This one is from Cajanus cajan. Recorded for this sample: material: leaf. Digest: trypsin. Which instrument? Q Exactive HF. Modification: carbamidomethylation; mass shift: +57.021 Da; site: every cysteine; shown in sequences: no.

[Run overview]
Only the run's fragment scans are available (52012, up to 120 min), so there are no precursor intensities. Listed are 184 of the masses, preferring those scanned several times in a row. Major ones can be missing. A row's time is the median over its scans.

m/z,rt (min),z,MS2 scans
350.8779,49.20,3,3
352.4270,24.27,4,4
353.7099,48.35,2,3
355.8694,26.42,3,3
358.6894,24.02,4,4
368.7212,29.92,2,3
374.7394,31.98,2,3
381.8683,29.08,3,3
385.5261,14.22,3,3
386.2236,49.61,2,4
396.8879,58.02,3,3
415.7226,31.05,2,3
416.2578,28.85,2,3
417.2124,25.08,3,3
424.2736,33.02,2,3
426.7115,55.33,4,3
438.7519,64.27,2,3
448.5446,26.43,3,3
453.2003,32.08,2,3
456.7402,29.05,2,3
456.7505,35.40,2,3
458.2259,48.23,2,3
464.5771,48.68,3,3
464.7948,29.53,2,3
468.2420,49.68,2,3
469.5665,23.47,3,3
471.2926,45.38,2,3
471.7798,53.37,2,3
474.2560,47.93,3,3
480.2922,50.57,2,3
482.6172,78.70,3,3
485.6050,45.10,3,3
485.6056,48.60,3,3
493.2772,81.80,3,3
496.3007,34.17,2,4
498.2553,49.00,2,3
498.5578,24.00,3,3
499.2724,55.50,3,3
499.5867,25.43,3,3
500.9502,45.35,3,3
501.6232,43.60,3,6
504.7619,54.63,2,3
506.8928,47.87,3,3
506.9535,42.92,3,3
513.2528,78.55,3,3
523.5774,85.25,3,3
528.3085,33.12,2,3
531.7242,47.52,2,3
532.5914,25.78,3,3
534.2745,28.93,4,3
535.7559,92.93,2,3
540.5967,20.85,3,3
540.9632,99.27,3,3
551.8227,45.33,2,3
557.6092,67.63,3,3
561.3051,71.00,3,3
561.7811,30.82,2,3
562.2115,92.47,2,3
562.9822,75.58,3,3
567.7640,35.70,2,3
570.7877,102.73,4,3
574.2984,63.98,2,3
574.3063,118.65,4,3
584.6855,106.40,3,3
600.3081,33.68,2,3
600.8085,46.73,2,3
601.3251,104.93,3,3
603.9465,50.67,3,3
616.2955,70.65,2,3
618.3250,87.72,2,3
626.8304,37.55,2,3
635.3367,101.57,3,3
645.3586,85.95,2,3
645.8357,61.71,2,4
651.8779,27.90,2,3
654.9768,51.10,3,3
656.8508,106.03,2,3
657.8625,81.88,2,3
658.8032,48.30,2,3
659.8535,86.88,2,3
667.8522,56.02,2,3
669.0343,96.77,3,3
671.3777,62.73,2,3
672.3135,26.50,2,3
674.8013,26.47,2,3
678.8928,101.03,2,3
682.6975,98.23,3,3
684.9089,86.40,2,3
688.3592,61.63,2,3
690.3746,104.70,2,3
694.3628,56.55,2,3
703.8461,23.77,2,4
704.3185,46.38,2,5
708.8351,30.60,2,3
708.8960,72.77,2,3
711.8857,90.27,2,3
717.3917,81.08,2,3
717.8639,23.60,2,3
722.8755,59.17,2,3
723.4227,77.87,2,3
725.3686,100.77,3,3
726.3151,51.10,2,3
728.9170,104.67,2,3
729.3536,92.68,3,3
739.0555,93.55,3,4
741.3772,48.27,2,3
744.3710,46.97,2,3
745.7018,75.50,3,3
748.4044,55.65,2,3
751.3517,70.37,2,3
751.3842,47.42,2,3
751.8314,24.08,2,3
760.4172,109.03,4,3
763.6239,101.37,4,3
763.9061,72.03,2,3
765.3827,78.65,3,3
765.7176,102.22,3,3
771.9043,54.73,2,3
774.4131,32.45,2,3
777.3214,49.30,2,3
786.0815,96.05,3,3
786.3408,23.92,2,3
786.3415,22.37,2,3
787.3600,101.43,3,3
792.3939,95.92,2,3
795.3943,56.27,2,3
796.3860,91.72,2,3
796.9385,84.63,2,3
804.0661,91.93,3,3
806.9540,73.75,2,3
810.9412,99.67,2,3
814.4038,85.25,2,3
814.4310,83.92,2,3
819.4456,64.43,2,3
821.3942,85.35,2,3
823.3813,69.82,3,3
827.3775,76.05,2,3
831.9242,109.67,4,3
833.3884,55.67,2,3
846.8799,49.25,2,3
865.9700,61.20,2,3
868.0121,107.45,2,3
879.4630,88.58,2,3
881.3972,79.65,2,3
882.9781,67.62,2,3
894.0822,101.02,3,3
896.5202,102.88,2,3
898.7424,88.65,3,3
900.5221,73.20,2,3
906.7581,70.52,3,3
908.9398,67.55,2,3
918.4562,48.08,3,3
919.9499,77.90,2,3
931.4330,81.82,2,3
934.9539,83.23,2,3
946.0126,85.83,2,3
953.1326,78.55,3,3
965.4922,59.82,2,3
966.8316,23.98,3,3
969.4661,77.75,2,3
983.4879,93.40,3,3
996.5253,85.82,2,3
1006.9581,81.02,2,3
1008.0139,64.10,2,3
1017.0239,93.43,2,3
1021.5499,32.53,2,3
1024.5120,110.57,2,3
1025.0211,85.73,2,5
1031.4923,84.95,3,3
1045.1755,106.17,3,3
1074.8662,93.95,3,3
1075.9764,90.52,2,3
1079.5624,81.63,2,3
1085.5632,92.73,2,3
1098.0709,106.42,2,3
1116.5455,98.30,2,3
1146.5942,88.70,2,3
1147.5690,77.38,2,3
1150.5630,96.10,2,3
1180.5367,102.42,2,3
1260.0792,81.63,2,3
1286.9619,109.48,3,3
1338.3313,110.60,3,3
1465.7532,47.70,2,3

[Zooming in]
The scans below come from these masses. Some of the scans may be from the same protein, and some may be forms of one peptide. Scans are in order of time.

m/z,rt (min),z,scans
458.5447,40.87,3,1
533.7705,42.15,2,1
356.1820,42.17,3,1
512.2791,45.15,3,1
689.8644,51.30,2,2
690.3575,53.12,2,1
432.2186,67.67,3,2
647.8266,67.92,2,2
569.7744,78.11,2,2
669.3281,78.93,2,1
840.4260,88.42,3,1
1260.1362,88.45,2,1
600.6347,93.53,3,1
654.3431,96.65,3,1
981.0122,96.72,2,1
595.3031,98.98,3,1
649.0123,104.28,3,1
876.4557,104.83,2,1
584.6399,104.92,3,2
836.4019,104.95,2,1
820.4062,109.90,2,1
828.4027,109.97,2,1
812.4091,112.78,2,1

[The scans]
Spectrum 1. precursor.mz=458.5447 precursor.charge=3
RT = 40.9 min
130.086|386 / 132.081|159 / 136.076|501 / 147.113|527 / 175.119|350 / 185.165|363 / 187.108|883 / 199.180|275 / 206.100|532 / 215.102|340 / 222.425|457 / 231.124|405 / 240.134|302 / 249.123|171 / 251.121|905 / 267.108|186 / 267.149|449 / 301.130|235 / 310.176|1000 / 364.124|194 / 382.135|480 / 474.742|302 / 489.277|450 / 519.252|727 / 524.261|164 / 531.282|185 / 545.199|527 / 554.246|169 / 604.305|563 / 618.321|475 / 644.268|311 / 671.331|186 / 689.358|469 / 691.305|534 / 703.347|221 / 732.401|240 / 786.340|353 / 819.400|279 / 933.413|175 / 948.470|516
Hits:
1) MFFEKHEDYK: very strong, 99%
Source protein: Ferredoxin--NADP reductase, chloroplastic (KK1_013115, A0A151TIC0)
Assigned peaks: 130.09 y1-NH3; 136.08 immonium Y; 147.11 y1; 251.12 a2; 310.18 y2; 364.12 int HED-H2O; 382.14 int HED; 545.20 int HEDY; 554.25 y4; 691.31 y5; 819.40 y6

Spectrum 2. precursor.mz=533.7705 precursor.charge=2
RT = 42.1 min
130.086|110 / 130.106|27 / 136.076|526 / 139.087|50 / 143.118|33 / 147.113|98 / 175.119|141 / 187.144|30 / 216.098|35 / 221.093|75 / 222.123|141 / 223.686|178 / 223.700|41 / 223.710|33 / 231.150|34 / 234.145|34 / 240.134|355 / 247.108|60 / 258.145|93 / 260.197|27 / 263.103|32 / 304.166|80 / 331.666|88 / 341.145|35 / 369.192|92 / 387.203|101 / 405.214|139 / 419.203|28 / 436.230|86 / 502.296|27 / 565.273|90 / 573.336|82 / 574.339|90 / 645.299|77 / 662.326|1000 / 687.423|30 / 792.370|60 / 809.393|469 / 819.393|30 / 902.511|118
Hits:
1) EKFPENFR: very strong, 99%
Source protein: Ferredoxin--NADP reductase, chloroplastic (KK1_013115, A0A151TIC0)
Assigned peaks: 175.12 y1; 240.13 b2-H2O; 258.15 b2; 331.67 y5++; 341.15 int PEN; 387.20 b3-H2O; 405.21 b3; 419.20 y3-NH3; 436.23 y3; 565.27 y4; 645.30 y5-NH3; 662.33 y5; 792.37 y6-NH3; 809.39 y6

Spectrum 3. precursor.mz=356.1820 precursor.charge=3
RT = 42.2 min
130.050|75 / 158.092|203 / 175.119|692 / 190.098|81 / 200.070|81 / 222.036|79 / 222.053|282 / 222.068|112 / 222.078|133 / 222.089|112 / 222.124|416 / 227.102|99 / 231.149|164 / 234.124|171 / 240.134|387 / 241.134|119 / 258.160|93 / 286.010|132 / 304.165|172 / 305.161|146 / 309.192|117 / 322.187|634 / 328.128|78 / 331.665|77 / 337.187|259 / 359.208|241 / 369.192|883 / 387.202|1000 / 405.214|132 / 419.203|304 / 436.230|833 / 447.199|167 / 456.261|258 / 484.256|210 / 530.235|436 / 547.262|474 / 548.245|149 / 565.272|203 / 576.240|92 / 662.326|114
The same neutral mass as scan 2, at another charge and at about the same time. The peaks in common include scan 2's b3, y1, y3, y4, y5 and y5++.
Hits:
1) EKFPENFR: very strong, 99%
Source protein: Ferredoxin--NADP reductase, chloroplastic (KK1_013115, A0A151TIC0)
Assigned peaks: 158.09 y1-NH3; 175.12 y1; 227.10 int PE; 240.13 b2-H2O; 305.16 y2-NH3; 322.19 y2; 331.67 y5++; 387.20 b3-H2O; 405.21 b3; 419.20 y3-NH3; 436.23 y3; 484.26 b4-H2O; 547.26 y4-H2O; 548.25 y4-NH3; 565.27 y4; 662.33 y5

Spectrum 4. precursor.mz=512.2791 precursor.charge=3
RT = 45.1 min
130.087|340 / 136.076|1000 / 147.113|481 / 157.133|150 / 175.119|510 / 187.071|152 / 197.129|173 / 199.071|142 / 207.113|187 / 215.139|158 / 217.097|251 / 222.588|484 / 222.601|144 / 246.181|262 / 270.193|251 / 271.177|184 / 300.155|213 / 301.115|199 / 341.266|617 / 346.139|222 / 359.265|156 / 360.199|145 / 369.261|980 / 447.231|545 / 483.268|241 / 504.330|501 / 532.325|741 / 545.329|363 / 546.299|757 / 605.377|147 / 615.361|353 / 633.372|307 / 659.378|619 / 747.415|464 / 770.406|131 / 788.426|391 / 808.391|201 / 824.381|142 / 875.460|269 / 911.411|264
Hits:
1) RLVYTNENGELVK: very strong, 99%
Source protein: Ferredoxin--NADP reductase, chloroplastic (KK1_013115, A0A151TIC0)
Assigned peaks: 130.09 y1-NH3; 136.08 immonium Y; 147.11 y1; 187.07 int GE; 246.18 y2; 270.19 b2; 300.16 int GEL; 301.12 int ENG; 341.27 a3; 359.27 y3; 369.26 b3; 504.33 a4; 532.33 b4; 545.33 y5; 605.38 a5; 615.36 b5-H2O; 633.37 b5; 659.38 y6; 747.42 b6; 770.41 y7-H2O

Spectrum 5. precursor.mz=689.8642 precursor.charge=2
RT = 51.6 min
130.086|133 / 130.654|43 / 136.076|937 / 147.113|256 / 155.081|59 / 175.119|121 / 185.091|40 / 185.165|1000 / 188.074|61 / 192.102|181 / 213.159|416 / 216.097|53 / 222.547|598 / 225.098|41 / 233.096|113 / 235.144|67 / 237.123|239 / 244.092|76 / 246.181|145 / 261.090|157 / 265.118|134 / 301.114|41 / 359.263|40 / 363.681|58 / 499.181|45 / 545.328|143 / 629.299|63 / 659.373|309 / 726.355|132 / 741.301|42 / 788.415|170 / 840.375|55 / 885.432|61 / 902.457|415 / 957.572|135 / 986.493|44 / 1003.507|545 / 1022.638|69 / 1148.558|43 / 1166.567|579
Against scan 4, the neutral mass is about 156.10 Da lighter. Shared peaks include scan 4's y1, y2, y3, y5 and y6. Moved by the same mass: scan 4's b3 to 213.16 (b2 here).
Hits:
1) LVYTNENGELVK: very strong, 99%
Source protein: Ferredoxin--NADP reductase, chloroplastic (KK1_013115, A0A151TIC0)
Assigned peaks: 130.09 y1-NH3; 136.08 immonium Y; 147.11 y1; 185.17 a2; 213.16 b2; 216.10 int TN; 237.12 int YT-CO; 244.09 int NE; 246.18 y2; 265.12 int YT; 301.11 int ENG; 359.26 y3; 545.33 y5; 659.37 y6; 788.42 y7; 885.43 y8-NH3; 902.46 y8; 1003.51 y9; 1148.56 y10-H2O; 1166.57 y10

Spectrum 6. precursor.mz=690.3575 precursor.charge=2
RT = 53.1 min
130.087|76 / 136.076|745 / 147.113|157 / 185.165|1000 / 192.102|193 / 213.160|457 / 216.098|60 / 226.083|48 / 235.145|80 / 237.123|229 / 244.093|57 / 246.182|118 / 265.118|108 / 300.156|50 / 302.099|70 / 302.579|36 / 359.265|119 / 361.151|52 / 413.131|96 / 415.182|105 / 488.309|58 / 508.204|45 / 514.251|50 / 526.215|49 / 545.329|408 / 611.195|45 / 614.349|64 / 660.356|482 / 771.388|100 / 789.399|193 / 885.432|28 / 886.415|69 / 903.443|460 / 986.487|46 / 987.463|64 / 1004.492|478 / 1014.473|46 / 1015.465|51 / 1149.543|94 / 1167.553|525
Compared with scan 5, this peptide measures about 0.99 Da heavier. The peaks in common include that scan's b2, y1, y2, y3 and y5. Shifted by that mass: that scan's y6 to 660.36, y7 to 789.40, y8 to 903.44, y9 to 1004.49, y10 to 1167.55.
Hits:
1) LVYTNEN[Deamidated]GELVK: very strong, 99%
Source protein: Ferredoxin--NADP reductase, chloroplastic (KK1_013115, A0A151TIC0)
Assigned peaks: 130.09 y1-NH3; 136.08 immonium Y; 147.11 y1; 185.17 a2; 213.16 b2; 216.10 int TN; 226.08 int NE-H2O; 237.12 int YT-CO; 244.09 int NE; 246.18 y2; 265.12 int YT; 300.16 int GEL; 302.10 int EN[Deamidated]G; 359.27 y3; 415.18 int N[Deamidated]GEL; 488.31 y4; 508.20 int YTNE; 545.33 y5; 660.36 y6; 771.39 y7-H2O; 789.40 y7; 885.43 y8-H2O; 886.42 y8-NH3; 903.44 y8; 986.49 y9-H2O; 987.46 y9-NH3; 1004.49 y9; 1149.54 y10-H2O; 1167.55 y10

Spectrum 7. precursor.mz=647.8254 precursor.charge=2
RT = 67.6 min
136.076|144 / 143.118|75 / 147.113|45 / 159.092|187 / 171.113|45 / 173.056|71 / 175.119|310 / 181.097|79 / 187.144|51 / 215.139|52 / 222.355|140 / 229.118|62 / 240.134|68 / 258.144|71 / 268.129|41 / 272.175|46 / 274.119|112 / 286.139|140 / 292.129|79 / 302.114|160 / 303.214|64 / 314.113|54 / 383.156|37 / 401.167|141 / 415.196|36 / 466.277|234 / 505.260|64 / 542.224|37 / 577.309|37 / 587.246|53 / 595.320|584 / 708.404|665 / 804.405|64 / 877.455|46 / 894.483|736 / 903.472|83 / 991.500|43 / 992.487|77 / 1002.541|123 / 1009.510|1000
Hits:
1) DGIDWIEYKR: very strong, 99%
Source protein: Ferredoxin--NADP reductase, chloroplastic (KK1_013115, A0A151TIC0)
Assigned peaks: 136.08 immonium Y; 143.12 int GI-CO; 159.09 immonium W; 171.11 int GI; 173.06 b2; 175.12 y1; 229.12 int ID; 258.14 a3; 268.13 b3-H2O; 274.12 int DW-CO; 286.14 b3; 302.11 int DW; 303.21 y2; 383.16 b4-H2O; 401.17 b4; 415.20 int IDW; 466.28 y3; 505.26 y7++; 577.31 y4-H2O; 587.25 b5; 595.32 y4; 708.40 y5; 877.46 y6-NH3; 894.48 y6; 991.50 y7-H2O; 992.49 y7-NH3; 1009.51 y7

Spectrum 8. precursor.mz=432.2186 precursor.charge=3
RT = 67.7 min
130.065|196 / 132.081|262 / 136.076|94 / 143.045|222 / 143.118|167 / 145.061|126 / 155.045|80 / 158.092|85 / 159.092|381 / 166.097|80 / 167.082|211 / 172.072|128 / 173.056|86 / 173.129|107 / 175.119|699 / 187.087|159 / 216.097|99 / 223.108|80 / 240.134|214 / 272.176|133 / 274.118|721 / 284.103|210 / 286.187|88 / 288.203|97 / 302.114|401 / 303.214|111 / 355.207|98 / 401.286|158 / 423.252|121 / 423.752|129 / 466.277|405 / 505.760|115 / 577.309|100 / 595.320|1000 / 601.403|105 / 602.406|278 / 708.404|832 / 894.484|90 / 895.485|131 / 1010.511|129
Same neutral mass as scan 7, in a different charge state and at about the same time. Recurring here: scan 7's b2, y1, y2, y3, y4, y5 and y6.
Hits:
1) DGIDWIEYKR: very strong, 99%
Source protein: Ferredoxin--NADP reductase, chloroplastic (KK1_013115, A0A151TIC0)
Assigned peaks: 136.08 immonium Y; 145.06 a2; 155.05 b2-H2O; 158.09 y1-NH3; 159.09 immonium W; 173.06 b2; 175.12 y1; 274.12 int DW-CO; 286.19 y2-NH3; 302.11 int DW; 303.21 y2; 466.28 y3; 577.31 y4-H2O; 595.32 y4; 708.40 y5; 894.48 y6

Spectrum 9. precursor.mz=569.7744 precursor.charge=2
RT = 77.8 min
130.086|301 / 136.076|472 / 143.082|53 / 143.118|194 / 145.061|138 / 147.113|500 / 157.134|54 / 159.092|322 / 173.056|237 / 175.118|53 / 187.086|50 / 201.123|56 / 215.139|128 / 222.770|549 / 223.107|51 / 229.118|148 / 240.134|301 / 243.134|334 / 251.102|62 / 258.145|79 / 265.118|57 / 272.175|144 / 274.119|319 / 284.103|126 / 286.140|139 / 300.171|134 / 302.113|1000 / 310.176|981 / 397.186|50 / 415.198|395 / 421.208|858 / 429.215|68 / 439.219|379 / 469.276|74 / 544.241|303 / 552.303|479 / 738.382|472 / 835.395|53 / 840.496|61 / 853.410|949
Relative to scan 8, the neutral mass is about 156.10 Da lighter. Recurring here: that scan's b2. Moved by the same mass: scan 8's y2 to 147.11 (y1 here), y3 to 310.18 (y2 here), y4 to 439.22 (y3 here), y5 to 552.30 (y4 here), y6 to 738.38 (y5 here).
Hits:
1) DGIDWIEYK: very strong, 99%
Source protein: Ferredoxin--NADP reductase, chloroplastic (KK1_013115, A0A151TIC0)
Assigned peaks: 130.09 y1-NH3; 136.08 immonium Y; 145.06 a2; 147.11 y1; 159.09 immonium W; 173.06 b2; 201.12 int ID-CO; 215.14 int IE-CO; 229.12 int ID; 243.13 int IE; 258.15 a3; 272.18 int WI-CO; 274.12 int DW-CO; 286.14 b3; 300.17 int WI; 302.11 int DW; 310.18 y2; 415.20 int IDW; 421.21 y3-H2O; 429.22 int WIE; 439.22 y3; 544.24 int DWIE; 552.30 y4; 738.38 y5; 835.40 y6-H2O; 853.41 y6

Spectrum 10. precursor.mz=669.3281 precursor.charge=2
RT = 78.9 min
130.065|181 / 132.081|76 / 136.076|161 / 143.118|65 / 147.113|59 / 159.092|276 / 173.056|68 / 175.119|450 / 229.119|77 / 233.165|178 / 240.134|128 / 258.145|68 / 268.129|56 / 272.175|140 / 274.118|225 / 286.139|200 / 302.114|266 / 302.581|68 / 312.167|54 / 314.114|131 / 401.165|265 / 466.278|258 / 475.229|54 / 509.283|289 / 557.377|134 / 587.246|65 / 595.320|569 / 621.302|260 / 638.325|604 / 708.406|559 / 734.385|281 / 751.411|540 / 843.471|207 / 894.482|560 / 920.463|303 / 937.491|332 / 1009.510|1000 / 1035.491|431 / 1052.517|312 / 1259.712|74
Against scan 7, this peptide measures about 43.01 Da heavier. The peaks in common include scan 7's b2, b3, b4, b5 and y1. Shifted by that mass: that scan's y3 to 509.28, y4 to 638.33, y5 to 751.41, y6 to 937.49, y7 to 1052.52.
Hits:
1) DGIDWIEYK[Carbamyl]R: strong, 85%
Source protein: Ferredoxin--NADP reductase, chloroplastic (KK1_013115, A0A151TIC0)
Assigned peaks: 136.08 immonium Y; 159.09 immonium W; 173.06 b2; 175.12 y1; 229.12 int ID; 258.15 a3; 268.13 b3-H2O; 274.12 int DW-CO; 286.14 b3; 302.11 int DW; 401.17 b4; 509.28 y3; 587.25 b5; 621.30 y4-NH3; 638.33 y4; 734.39 y5-NH3; 751.41 y5; 920.46 y6-NH3; 937.49 y6; 1035.49 y7-NH3; 1052.52 y7

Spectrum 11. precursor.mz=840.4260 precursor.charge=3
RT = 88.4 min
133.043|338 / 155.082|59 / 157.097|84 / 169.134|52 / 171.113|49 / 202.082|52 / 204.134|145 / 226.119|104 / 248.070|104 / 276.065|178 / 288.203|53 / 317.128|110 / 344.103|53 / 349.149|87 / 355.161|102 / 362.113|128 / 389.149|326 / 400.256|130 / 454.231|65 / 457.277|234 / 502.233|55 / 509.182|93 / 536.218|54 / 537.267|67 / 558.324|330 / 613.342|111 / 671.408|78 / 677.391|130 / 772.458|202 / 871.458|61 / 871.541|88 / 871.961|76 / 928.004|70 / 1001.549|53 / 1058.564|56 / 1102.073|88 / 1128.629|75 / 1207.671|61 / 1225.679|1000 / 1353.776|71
Hits:
1) GVCSNFLCDLKPGAEVTITGPVGK: very strong, 99%
Source protein: Ferredoxin--NADP reductase, chloroplastic (KK1_013115, A0A151TIC0)
Assigned peaks: 133.04 immonium C(cam); 155.08 int PG; 157.10 b2; 202.08 int SN; 204.13 y2; 226.12 int PGA; 248.07 int CS; 276.07 int CD; 317.13 b3; 344.10 int CSN-H2O; 349.15 int SNF; 355.16 int PGAE; 362.11 int CSN; 389.15 int LCD; 400.26 y4; 454.23 int PGAEV; 457.28 y5; 502.23 int LCDL; 509.18 int CSNF; 536.22 int FLCD; 558.32 y6; 613.34 y13++; 671.41 y7; 677.39 y14++; 772.46 y8; 871.46 y17++; 871.96 y17++ M+1; 928.00 y18++; 1058.56 y20++; 1102.07 y21++; 1128.63 y12; 1207.67 y13-H2O; 1225.68 y13; 1353.78 y14

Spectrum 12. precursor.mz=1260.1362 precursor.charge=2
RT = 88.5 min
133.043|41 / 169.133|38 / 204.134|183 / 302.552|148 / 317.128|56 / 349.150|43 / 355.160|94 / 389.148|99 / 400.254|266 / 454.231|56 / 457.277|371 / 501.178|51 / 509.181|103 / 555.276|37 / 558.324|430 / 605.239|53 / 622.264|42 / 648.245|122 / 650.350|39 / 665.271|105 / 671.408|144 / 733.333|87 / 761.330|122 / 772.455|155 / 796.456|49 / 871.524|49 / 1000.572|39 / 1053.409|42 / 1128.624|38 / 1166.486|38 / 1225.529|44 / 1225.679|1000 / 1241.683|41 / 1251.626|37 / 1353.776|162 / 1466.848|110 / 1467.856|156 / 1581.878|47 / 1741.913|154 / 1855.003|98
The same neutral mass as scan 11, at another charge and at about the same time. Recurring here: that scan's y4, y5, y6, y7, y8, y12, y13 and y14.
Hits:
1) GVCSNFLCDLKPGAEVTITGPVGK: very strong, 99%
Source protein: Ferredoxin--NADP reductase, chloroplastic (KK1_013115, A0A151TIC0)
Assigned peaks: 133.04 immonium C(cam); 204.13 y2; 317.13 b3; 349.15 int SNF; 355.16 int PGAE; 389.15 int LCD; 400.25 y4; 454.23 int PGAEV; 457.28 y5; 501.18 b5-NH3; 509.18 int CSNF; 555.28 int PGAEVT; 558.32 y6; 648.25 b6-NH3; 665.27 b6; 671.41 y7; 761.33 b7-NH3; 772.46 y8; 871.52 y9; 1000.57 y10; 1053.41 b9; 1128.62 y12; 1166.49 b10; 1225.68 y13; 1251.63 p-NH3++; 1353.78 y14; 1466.85 y15; 1467.86 y15 M+1; 1581.88 y16; 1741.91 y17; 1855.00 y18

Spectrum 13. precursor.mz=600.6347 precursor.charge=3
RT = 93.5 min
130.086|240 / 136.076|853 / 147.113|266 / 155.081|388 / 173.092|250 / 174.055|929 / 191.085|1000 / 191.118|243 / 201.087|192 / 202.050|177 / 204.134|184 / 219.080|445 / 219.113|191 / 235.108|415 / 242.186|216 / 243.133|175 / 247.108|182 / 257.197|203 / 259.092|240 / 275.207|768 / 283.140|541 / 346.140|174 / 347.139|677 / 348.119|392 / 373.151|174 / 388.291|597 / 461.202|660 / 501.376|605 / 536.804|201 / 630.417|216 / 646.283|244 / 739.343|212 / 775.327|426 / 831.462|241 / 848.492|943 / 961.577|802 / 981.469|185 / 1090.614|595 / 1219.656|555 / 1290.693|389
Hits:
1) M[Oxidation]AQYAEELW[Dioxidation]ELLKK: strong, 90%
Source protein: Ferredoxin--NADP reductase, chloroplastic (KK1_013115, A0A151TIC0)
Assigned peaks: 130.09 y1-NH3; 136.08 immonium Y; 147.11 y1; 155.08 b2-CH4SO; 173.09 int AE-CO; 191.09 a2; 201.09 int AE; 219.08 b2; 235.11 int YA; 242.19 int LK; 243.13 int EL; 257.20 y2-H2O; 259.09 int EE; 275.21 y2; 283.14 b3-CH4SO; 347.14 b3; 348.12 int W[Dioxidation]E; 388.29 y3; 461.20 int ELW[Dioxidation]; 501.38 y4; 536.80 y8-H2O++; 630.42 y5; 646.28 b6-CH4SO; 775.33 b7-CH4SO; 831.46 y6-NH3; 848.49 y6; 961.58 y7; 1090.61 y8; 1219.66 y9; 1290.69 y10

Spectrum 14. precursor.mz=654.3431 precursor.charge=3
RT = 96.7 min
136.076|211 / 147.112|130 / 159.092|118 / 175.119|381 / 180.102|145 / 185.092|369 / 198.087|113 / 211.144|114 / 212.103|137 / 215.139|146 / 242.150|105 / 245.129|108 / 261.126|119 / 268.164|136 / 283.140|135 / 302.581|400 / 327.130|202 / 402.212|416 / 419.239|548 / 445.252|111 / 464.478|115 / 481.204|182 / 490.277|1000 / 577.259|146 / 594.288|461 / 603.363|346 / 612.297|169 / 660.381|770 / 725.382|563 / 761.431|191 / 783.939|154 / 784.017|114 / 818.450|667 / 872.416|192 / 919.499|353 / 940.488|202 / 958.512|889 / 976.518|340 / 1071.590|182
Hits: not identified

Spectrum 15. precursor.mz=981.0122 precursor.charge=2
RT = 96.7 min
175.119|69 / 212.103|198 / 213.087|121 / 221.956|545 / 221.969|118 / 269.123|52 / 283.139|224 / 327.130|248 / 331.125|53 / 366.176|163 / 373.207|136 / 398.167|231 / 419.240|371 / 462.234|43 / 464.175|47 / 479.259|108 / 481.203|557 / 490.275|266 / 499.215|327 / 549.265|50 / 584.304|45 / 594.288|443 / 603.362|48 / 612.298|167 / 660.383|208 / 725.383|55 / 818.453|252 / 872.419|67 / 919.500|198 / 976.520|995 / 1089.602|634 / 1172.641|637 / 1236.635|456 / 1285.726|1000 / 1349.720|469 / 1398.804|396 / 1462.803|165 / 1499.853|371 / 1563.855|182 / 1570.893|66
Hits: none found

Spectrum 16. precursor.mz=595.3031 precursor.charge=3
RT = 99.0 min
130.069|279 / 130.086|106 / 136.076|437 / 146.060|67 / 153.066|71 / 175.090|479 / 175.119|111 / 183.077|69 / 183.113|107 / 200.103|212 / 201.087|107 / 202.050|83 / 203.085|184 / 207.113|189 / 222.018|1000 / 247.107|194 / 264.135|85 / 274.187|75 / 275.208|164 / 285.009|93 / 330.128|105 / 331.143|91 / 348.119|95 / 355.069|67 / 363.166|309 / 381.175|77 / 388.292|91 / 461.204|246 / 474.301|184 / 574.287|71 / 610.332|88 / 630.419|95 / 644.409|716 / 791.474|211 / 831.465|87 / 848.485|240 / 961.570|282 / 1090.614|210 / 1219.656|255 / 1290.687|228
Compared with scan 13, this peptide measures about 15.99 Da lighter. Recurring here: that scan's y2, y3, y5, y6, y7, y8, y9 and y10. Moved by the same mass: scan 13's b2 to 203.09, b3 to 331.14.
Hits:
1) MAQYAEELW[Dioxidation]ELLKK: strong, 90%
Source protein: Ferredoxin--NADP reductase, chloroplastic (KK1_013115, A0A151TIC0)
Assigned peaks: 130.09 y1-NH3; 136.08 immonium Y; 175.09 a2; 203.09 b2; 275.21 y2; 330.13 int AEE; 331.14 b3; 363.17 int AQY; 388.29 y3; 461.20 int ELW[Dioxidation]; 574.29 int LW[Dioxidation]EL; 610.33 y9++; 630.42 y5; 831.47 y6-NH3; 848.49 y6; 961.57 y7; 1090.61 y8; 1219.66 y9; 1290.69 y10

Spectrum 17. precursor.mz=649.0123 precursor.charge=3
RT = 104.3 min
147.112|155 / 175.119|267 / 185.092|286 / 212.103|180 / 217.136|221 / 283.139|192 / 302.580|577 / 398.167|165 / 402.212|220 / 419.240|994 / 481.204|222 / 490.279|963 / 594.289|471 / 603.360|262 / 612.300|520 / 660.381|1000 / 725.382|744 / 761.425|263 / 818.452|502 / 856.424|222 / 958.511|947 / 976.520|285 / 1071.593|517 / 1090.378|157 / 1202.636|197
Hits: none found

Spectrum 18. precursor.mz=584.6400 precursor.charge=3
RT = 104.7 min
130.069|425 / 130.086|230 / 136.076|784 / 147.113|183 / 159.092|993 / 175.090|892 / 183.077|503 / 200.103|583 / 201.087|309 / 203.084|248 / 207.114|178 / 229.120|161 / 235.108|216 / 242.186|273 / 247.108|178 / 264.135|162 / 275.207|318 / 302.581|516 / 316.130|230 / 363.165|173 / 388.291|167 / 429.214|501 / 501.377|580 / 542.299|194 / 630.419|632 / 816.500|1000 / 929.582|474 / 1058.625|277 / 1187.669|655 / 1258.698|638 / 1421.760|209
Against scan 16, this peptide measures about 31.99 Da lighter. Shared peaks include scan 16's b2, y2, y3 and y5. Moved by the same mass: scan 16's y6 to 816.50, y7 to 929.58, y8 to 1058.63, y9 to 1187.67, y10 to 1258.70.
Hits:
1) MAQYAEELWELLKK: very strong, 99%
Source protein: Ferredoxin--NADP reductase, chloroplastic (KK1_013115, A0A151TIC0)
Assigned peaks: 130.09 y1-NH3; 136.08 immonium Y; 147.11 y1; 159.09 immonium W; 175.09 a2; 183.08 int AE-H2O; 200.10 int AQ; 201.09 int AE; 203.08 b2; 207.11 int YA-CO; 235.11 int YA; 242.19 int LK; 275.21 y2; 316.13 int WE; 363.17 int AQY; 388.29 y3; 429.21 int ELW; 501.38 y4; 542.30 int LWEL; 630.42 y5; 816.50 y6; 929.58 y7; 1058.63 y8; 1187.67 y9; 1258.70 y10; 1421.76 y11

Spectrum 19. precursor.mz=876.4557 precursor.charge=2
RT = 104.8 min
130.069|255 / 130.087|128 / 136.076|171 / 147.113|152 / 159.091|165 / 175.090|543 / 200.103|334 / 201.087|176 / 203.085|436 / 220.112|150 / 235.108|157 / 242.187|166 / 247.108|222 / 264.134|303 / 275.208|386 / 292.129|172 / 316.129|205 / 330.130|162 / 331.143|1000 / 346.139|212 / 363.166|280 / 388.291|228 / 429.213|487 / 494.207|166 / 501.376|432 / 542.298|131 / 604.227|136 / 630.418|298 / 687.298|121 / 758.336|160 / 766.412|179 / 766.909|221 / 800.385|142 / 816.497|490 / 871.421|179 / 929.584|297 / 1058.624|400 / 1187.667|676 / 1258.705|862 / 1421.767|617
The same neutral mass as scan 18, at another charge and at about the same time. Recurring here: that scan's y4, y5, y6, y7, y8, y9, y10 and y11.
Hits:
1) MAQYAEELWELLKK: very strong, 99%
Source protein: Ferredoxin--NADP reductase, chloroplastic (KK1_013115, A0A151TIC0)
Assigned peaks: 130.09 y1-NH3; 136.08 immonium Y; 147.11 y1; 159.09 immonium W; 175.09 a2; 200.10 int AQ; 201.09 int AE; 203.09 b2; 235.11 int YA; 242.19 int LK; 264.13 int QY-CO; 275.21 y2; 292.13 int QY; 316.13 int WE; 330.13 int AEE; 331.14 b3; 363.17 int AQY; 388.29 y3; 429.21 int ELW; 494.21 b4; 501.38 y4; 542.30 int LWEL; 630.42 y5; 766.41 y12-H2O++; 766.91 y12-NH3++; 816.50 y6; 929.58 y7; 1058.62 y8; 1187.67 y9; 1258.71 y10; 1421.77 y11

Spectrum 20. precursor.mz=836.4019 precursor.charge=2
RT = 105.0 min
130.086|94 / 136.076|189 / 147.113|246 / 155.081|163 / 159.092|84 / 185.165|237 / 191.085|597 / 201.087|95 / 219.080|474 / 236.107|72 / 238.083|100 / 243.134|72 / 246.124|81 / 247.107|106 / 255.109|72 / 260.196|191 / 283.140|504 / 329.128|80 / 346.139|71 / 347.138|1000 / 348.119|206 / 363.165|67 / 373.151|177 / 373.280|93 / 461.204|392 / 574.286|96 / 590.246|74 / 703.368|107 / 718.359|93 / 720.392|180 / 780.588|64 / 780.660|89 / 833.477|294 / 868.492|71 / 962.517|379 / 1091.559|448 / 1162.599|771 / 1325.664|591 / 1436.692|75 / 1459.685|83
Against scan 13, this peptide measures about 128.09 Da lighter. Shared peaks include that scan's b2, b3 and y1. Shifted by that mass: that scan's y3 to 260.20 (y2 here), y4 to 373.28 (y3 here), y6 to 720.39 (y5 here), y7 to 833.48 (y6 here), y8 to 962.52 (y7 here).
Hits:
1) M[Oxidation]AQYAEELW[Dioxidation]ELLK: strong, 90%
Source protein: Ferredoxin--NADP reductase, chloroplastic (KK1_013115, A0A151TIC0)
Assigned peaks: 130.09 y1-NH3; 136.08 immonium Y; 147.11 y1; 155.08 b2-CH4SO; 159.09 immonium W; 191.09 a2; 201.09 int AE; 219.08 b2; 243.13 int EL; 260.20 y2; 283.14 b3-CH4SO; 329.13 b3-H2O; 347.14 b3; 348.12 int W[Dioxidation]E; 363.17 int AQY; 373.28 y3; 461.20 int ELW[Dioxidation]; 574.29 int LW[Dioxidation]EL; 590.25 int EELW[Dioxidation]; 703.37 y5-NH3; 718.36 y11-H2O++; 720.39 y5; 833.48 y6; 962.52 y7; 1091.56 y8; 1162.60 y9; 1325.66 y10; 1436.69 y11-NH3

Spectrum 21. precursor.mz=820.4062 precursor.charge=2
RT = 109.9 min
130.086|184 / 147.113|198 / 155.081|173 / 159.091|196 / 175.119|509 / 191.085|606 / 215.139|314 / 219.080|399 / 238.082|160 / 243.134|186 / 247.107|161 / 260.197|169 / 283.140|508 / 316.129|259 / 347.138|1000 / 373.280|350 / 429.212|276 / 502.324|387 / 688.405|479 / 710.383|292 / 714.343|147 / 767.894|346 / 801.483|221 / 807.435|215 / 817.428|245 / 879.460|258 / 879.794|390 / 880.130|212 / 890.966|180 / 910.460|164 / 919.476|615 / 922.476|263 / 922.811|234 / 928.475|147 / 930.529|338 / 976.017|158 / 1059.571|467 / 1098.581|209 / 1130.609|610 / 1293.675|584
Against scan 20, the neutral mass is about 31.99 Da lighter. The peaks in common include that scan's b2, b3, y1, y2 and y3. Moved by the same mass: that scan's y5 to 688.41, y6 to 801.48, y7 to 930.53, y8 to 1059.57, y9 to 1130.61.
Hits:
1) M[Oxidation]AQYAEELWELLK: very strong, 99%
Source protein: Ferredoxin--NADP reductase, chloroplastic (KK1_013115, A0A151TIC0)
Assigned peaks: 130.09 y1-NH3; 147.11 y1; 155.08 b2-CH4SO; 159.09 immonium W; 191.09 a2; 215.14 int EL-CO; 219.08 b2; 243.13 int EL; 260.20 y2; 283.14 b3-CH4SO; 316.13 int WE; 347.14 b3; 373.28 y3; 429.21 int ELW; 502.32 y4; 688.41 y5; 801.48 y6; 930.53 y7; 1059.57 y8; 1130.61 y9; 1293.68 y10

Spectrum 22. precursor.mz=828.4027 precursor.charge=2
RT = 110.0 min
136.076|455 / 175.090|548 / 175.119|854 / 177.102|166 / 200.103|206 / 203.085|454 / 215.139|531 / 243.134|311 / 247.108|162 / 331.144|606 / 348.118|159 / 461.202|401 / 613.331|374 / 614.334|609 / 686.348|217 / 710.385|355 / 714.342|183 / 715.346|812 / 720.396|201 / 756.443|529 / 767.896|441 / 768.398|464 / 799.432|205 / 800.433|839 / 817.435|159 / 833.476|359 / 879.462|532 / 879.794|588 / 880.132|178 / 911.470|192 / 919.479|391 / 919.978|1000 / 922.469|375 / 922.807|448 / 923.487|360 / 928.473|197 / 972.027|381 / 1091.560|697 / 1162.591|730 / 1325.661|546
Relative to scan 20, this peptide measures about 16.00 Da lighter. Shared peaks include scan 20's y5, y6, y8, y9 and y10. Shifted by that mass: scan 20's b2 to 203.09, b3 to 331.14.
Hits:
1) MAQYAEELW[Dioxidation]ELLK: strong, 85%
Source protein: Ferredoxin--NADP reductase, chloroplastic (KK1_013115, A0A151TIC0)
Assigned peaks: 136.08 immonium Y; 175.09 a2; 203.09 b2; 331.14 b3; 461.20 int ELW[Dioxidation]; 720.40 y5; 833.48 y6; 1091.56 y8; 1162.59 y9; 1325.66 y10

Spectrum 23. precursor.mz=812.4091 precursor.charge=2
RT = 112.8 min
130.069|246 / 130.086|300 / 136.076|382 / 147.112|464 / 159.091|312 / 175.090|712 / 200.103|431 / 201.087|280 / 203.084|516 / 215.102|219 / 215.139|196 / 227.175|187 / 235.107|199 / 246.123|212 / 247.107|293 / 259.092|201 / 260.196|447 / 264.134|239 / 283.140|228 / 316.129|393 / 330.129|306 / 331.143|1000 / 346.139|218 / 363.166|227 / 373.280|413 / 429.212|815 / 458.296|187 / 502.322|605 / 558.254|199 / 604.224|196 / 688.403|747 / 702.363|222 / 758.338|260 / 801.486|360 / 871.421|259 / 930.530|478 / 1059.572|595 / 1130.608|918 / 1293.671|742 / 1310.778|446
Compared with scan 21, this peptide measures about 15.99 Da lighter. The peaks in common include scan 21's y3, y4, y5, y6, y7, y8, y9 and y10. Shifted by that mass: that scan's b2 to 203.08, b3 to 331.14.
Hits:
1) MAQYAEELWELLK: very strong, 99%
Source protein: Ferredoxin--NADP reductase, chloroplastic (KK1_013115, A0A151TIC0)
Assigned peaks: 130.09 y1-NH3; 136.08 immonium Y; 147.11 y1; 159.09 immonium W; 175.09 a2; 200.10 int AQ; 201.09 int AE; 203.08 b2; 227.18 int LL; 235.11 int YA; 259.09 int EE; 260.20 y2; 316.13 int WE; 330.13 int AEE; 331.14 b3; 363.17 int AQY; 373.28 y3; 429.21 int ELW; 502.32 y4; 558.25 int EELW; 688.40 y5; 702.36 y11-H2O++; 801.49 y6; 930.53 y7; 1059.57 y8; 1130.61 y9; 1293.67 y10

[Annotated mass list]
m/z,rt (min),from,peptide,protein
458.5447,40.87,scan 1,MFFEKHEDYK,"Ferredoxin--NADP reductase, chloroplastic (A0A151TIC0)"
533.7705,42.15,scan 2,EKFPENFR,"Ferredoxin--NADP reductase, chloroplastic (A0A151TIC0)"
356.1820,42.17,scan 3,EKFPENFR,"Ferredoxin--NADP reductase, chloroplastic (A0A151TIC0)"
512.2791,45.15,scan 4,RLVYTNENGELVK,"Ferredoxin--NADP reductase, chloroplastic (A0A151TIC0)"
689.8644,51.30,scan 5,LVYTNENGELVK,"Ferredoxin--NADP reductase, chloroplastic (A0A151TIC0)"
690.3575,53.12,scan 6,LVYTNEN[Deamidated]GELVK,"Ferredoxin--NADP reductase, chloroplastic (A0A151TIC0)"
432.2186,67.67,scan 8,DGIDWIEYKR,"Ferredoxin--NADP reductase, chloroplastic (A0A151TIC0)"
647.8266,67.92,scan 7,DGIDWIEYKR,"Ferredoxin--NADP reductase, chloroplastic (A0A151TIC0)"
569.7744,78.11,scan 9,DGIDWIEYK,"Ferredoxin--NADP reductase, chloroplastic (A0A151TIC0)"
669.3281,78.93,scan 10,DGIDWIEYK[Carbamyl]R,"Ferredoxin--NADP reductase, chloroplastic (A0A151TIC0)"
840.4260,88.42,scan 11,GVCSNFLCDLKPGAEVTITGPVGK,"Ferredoxin--NADP reductase, chloroplastic (A0A151TIC0)"
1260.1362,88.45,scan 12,GVCSNFLCDLKPGAEVTITGPVGK,"Ferredoxin--NADP reductase, chloroplastic (A0A151TIC0)"
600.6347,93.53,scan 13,M[Oxidation]AQYAEELW[Dioxidation]ELLKK,"Ferredoxin--NADP reductase, chloroplastic (A0A151TIC0)"
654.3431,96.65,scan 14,no label,-
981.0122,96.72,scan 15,no label,-
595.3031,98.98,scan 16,MAQYAEELW[Dioxidation]ELLKK,"Ferredoxin--NADP reductase, chloroplastic (A0A151TIC0)"
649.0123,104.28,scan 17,no label,-
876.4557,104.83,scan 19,MAQYAEELWELLKK,"Ferredoxin--NADP reductase, chloroplastic (A0A151TIC0)"
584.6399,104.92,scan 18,MAQYAEELWELLKK,"Ferredoxin--NADP reductase, chloroplastic (A0A151TIC0)"
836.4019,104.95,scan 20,M[Oxidation]AQYAEELW[Dioxidation]ELLK,"Ferredoxin--NADP reductase, chloroplastic (A0A151TIC0)"
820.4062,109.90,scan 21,M[Oxidation]AQYAEELWELLK,"Ferredoxin--NADP reductase, chloroplastic (A0A151TIC0)"
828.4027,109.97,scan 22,MAQYAEELW[Dioxidation]ELLK,"Ferredoxin--NADP reductase, chloroplastic (A0A151TIC0)"
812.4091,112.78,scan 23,MAQYAEELWELLK,"Ferredoxin--NADP reductase, chloroplastic (A0A151TIC0)"

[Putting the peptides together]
- Scans 1, 2, 3, 4, 5, 6, 7, 8, 9, 10, 11, 12, 13, 16, 18, 19, 20, 21, 22 and 23: 9 peptides of Ferredoxin--NADP reductase, chloroplastic (KK1_013115, A0A151TIC0). These scans cover residues 165-201, 232-241, 269-276, 299-312 and 340-349 of its 362 residues.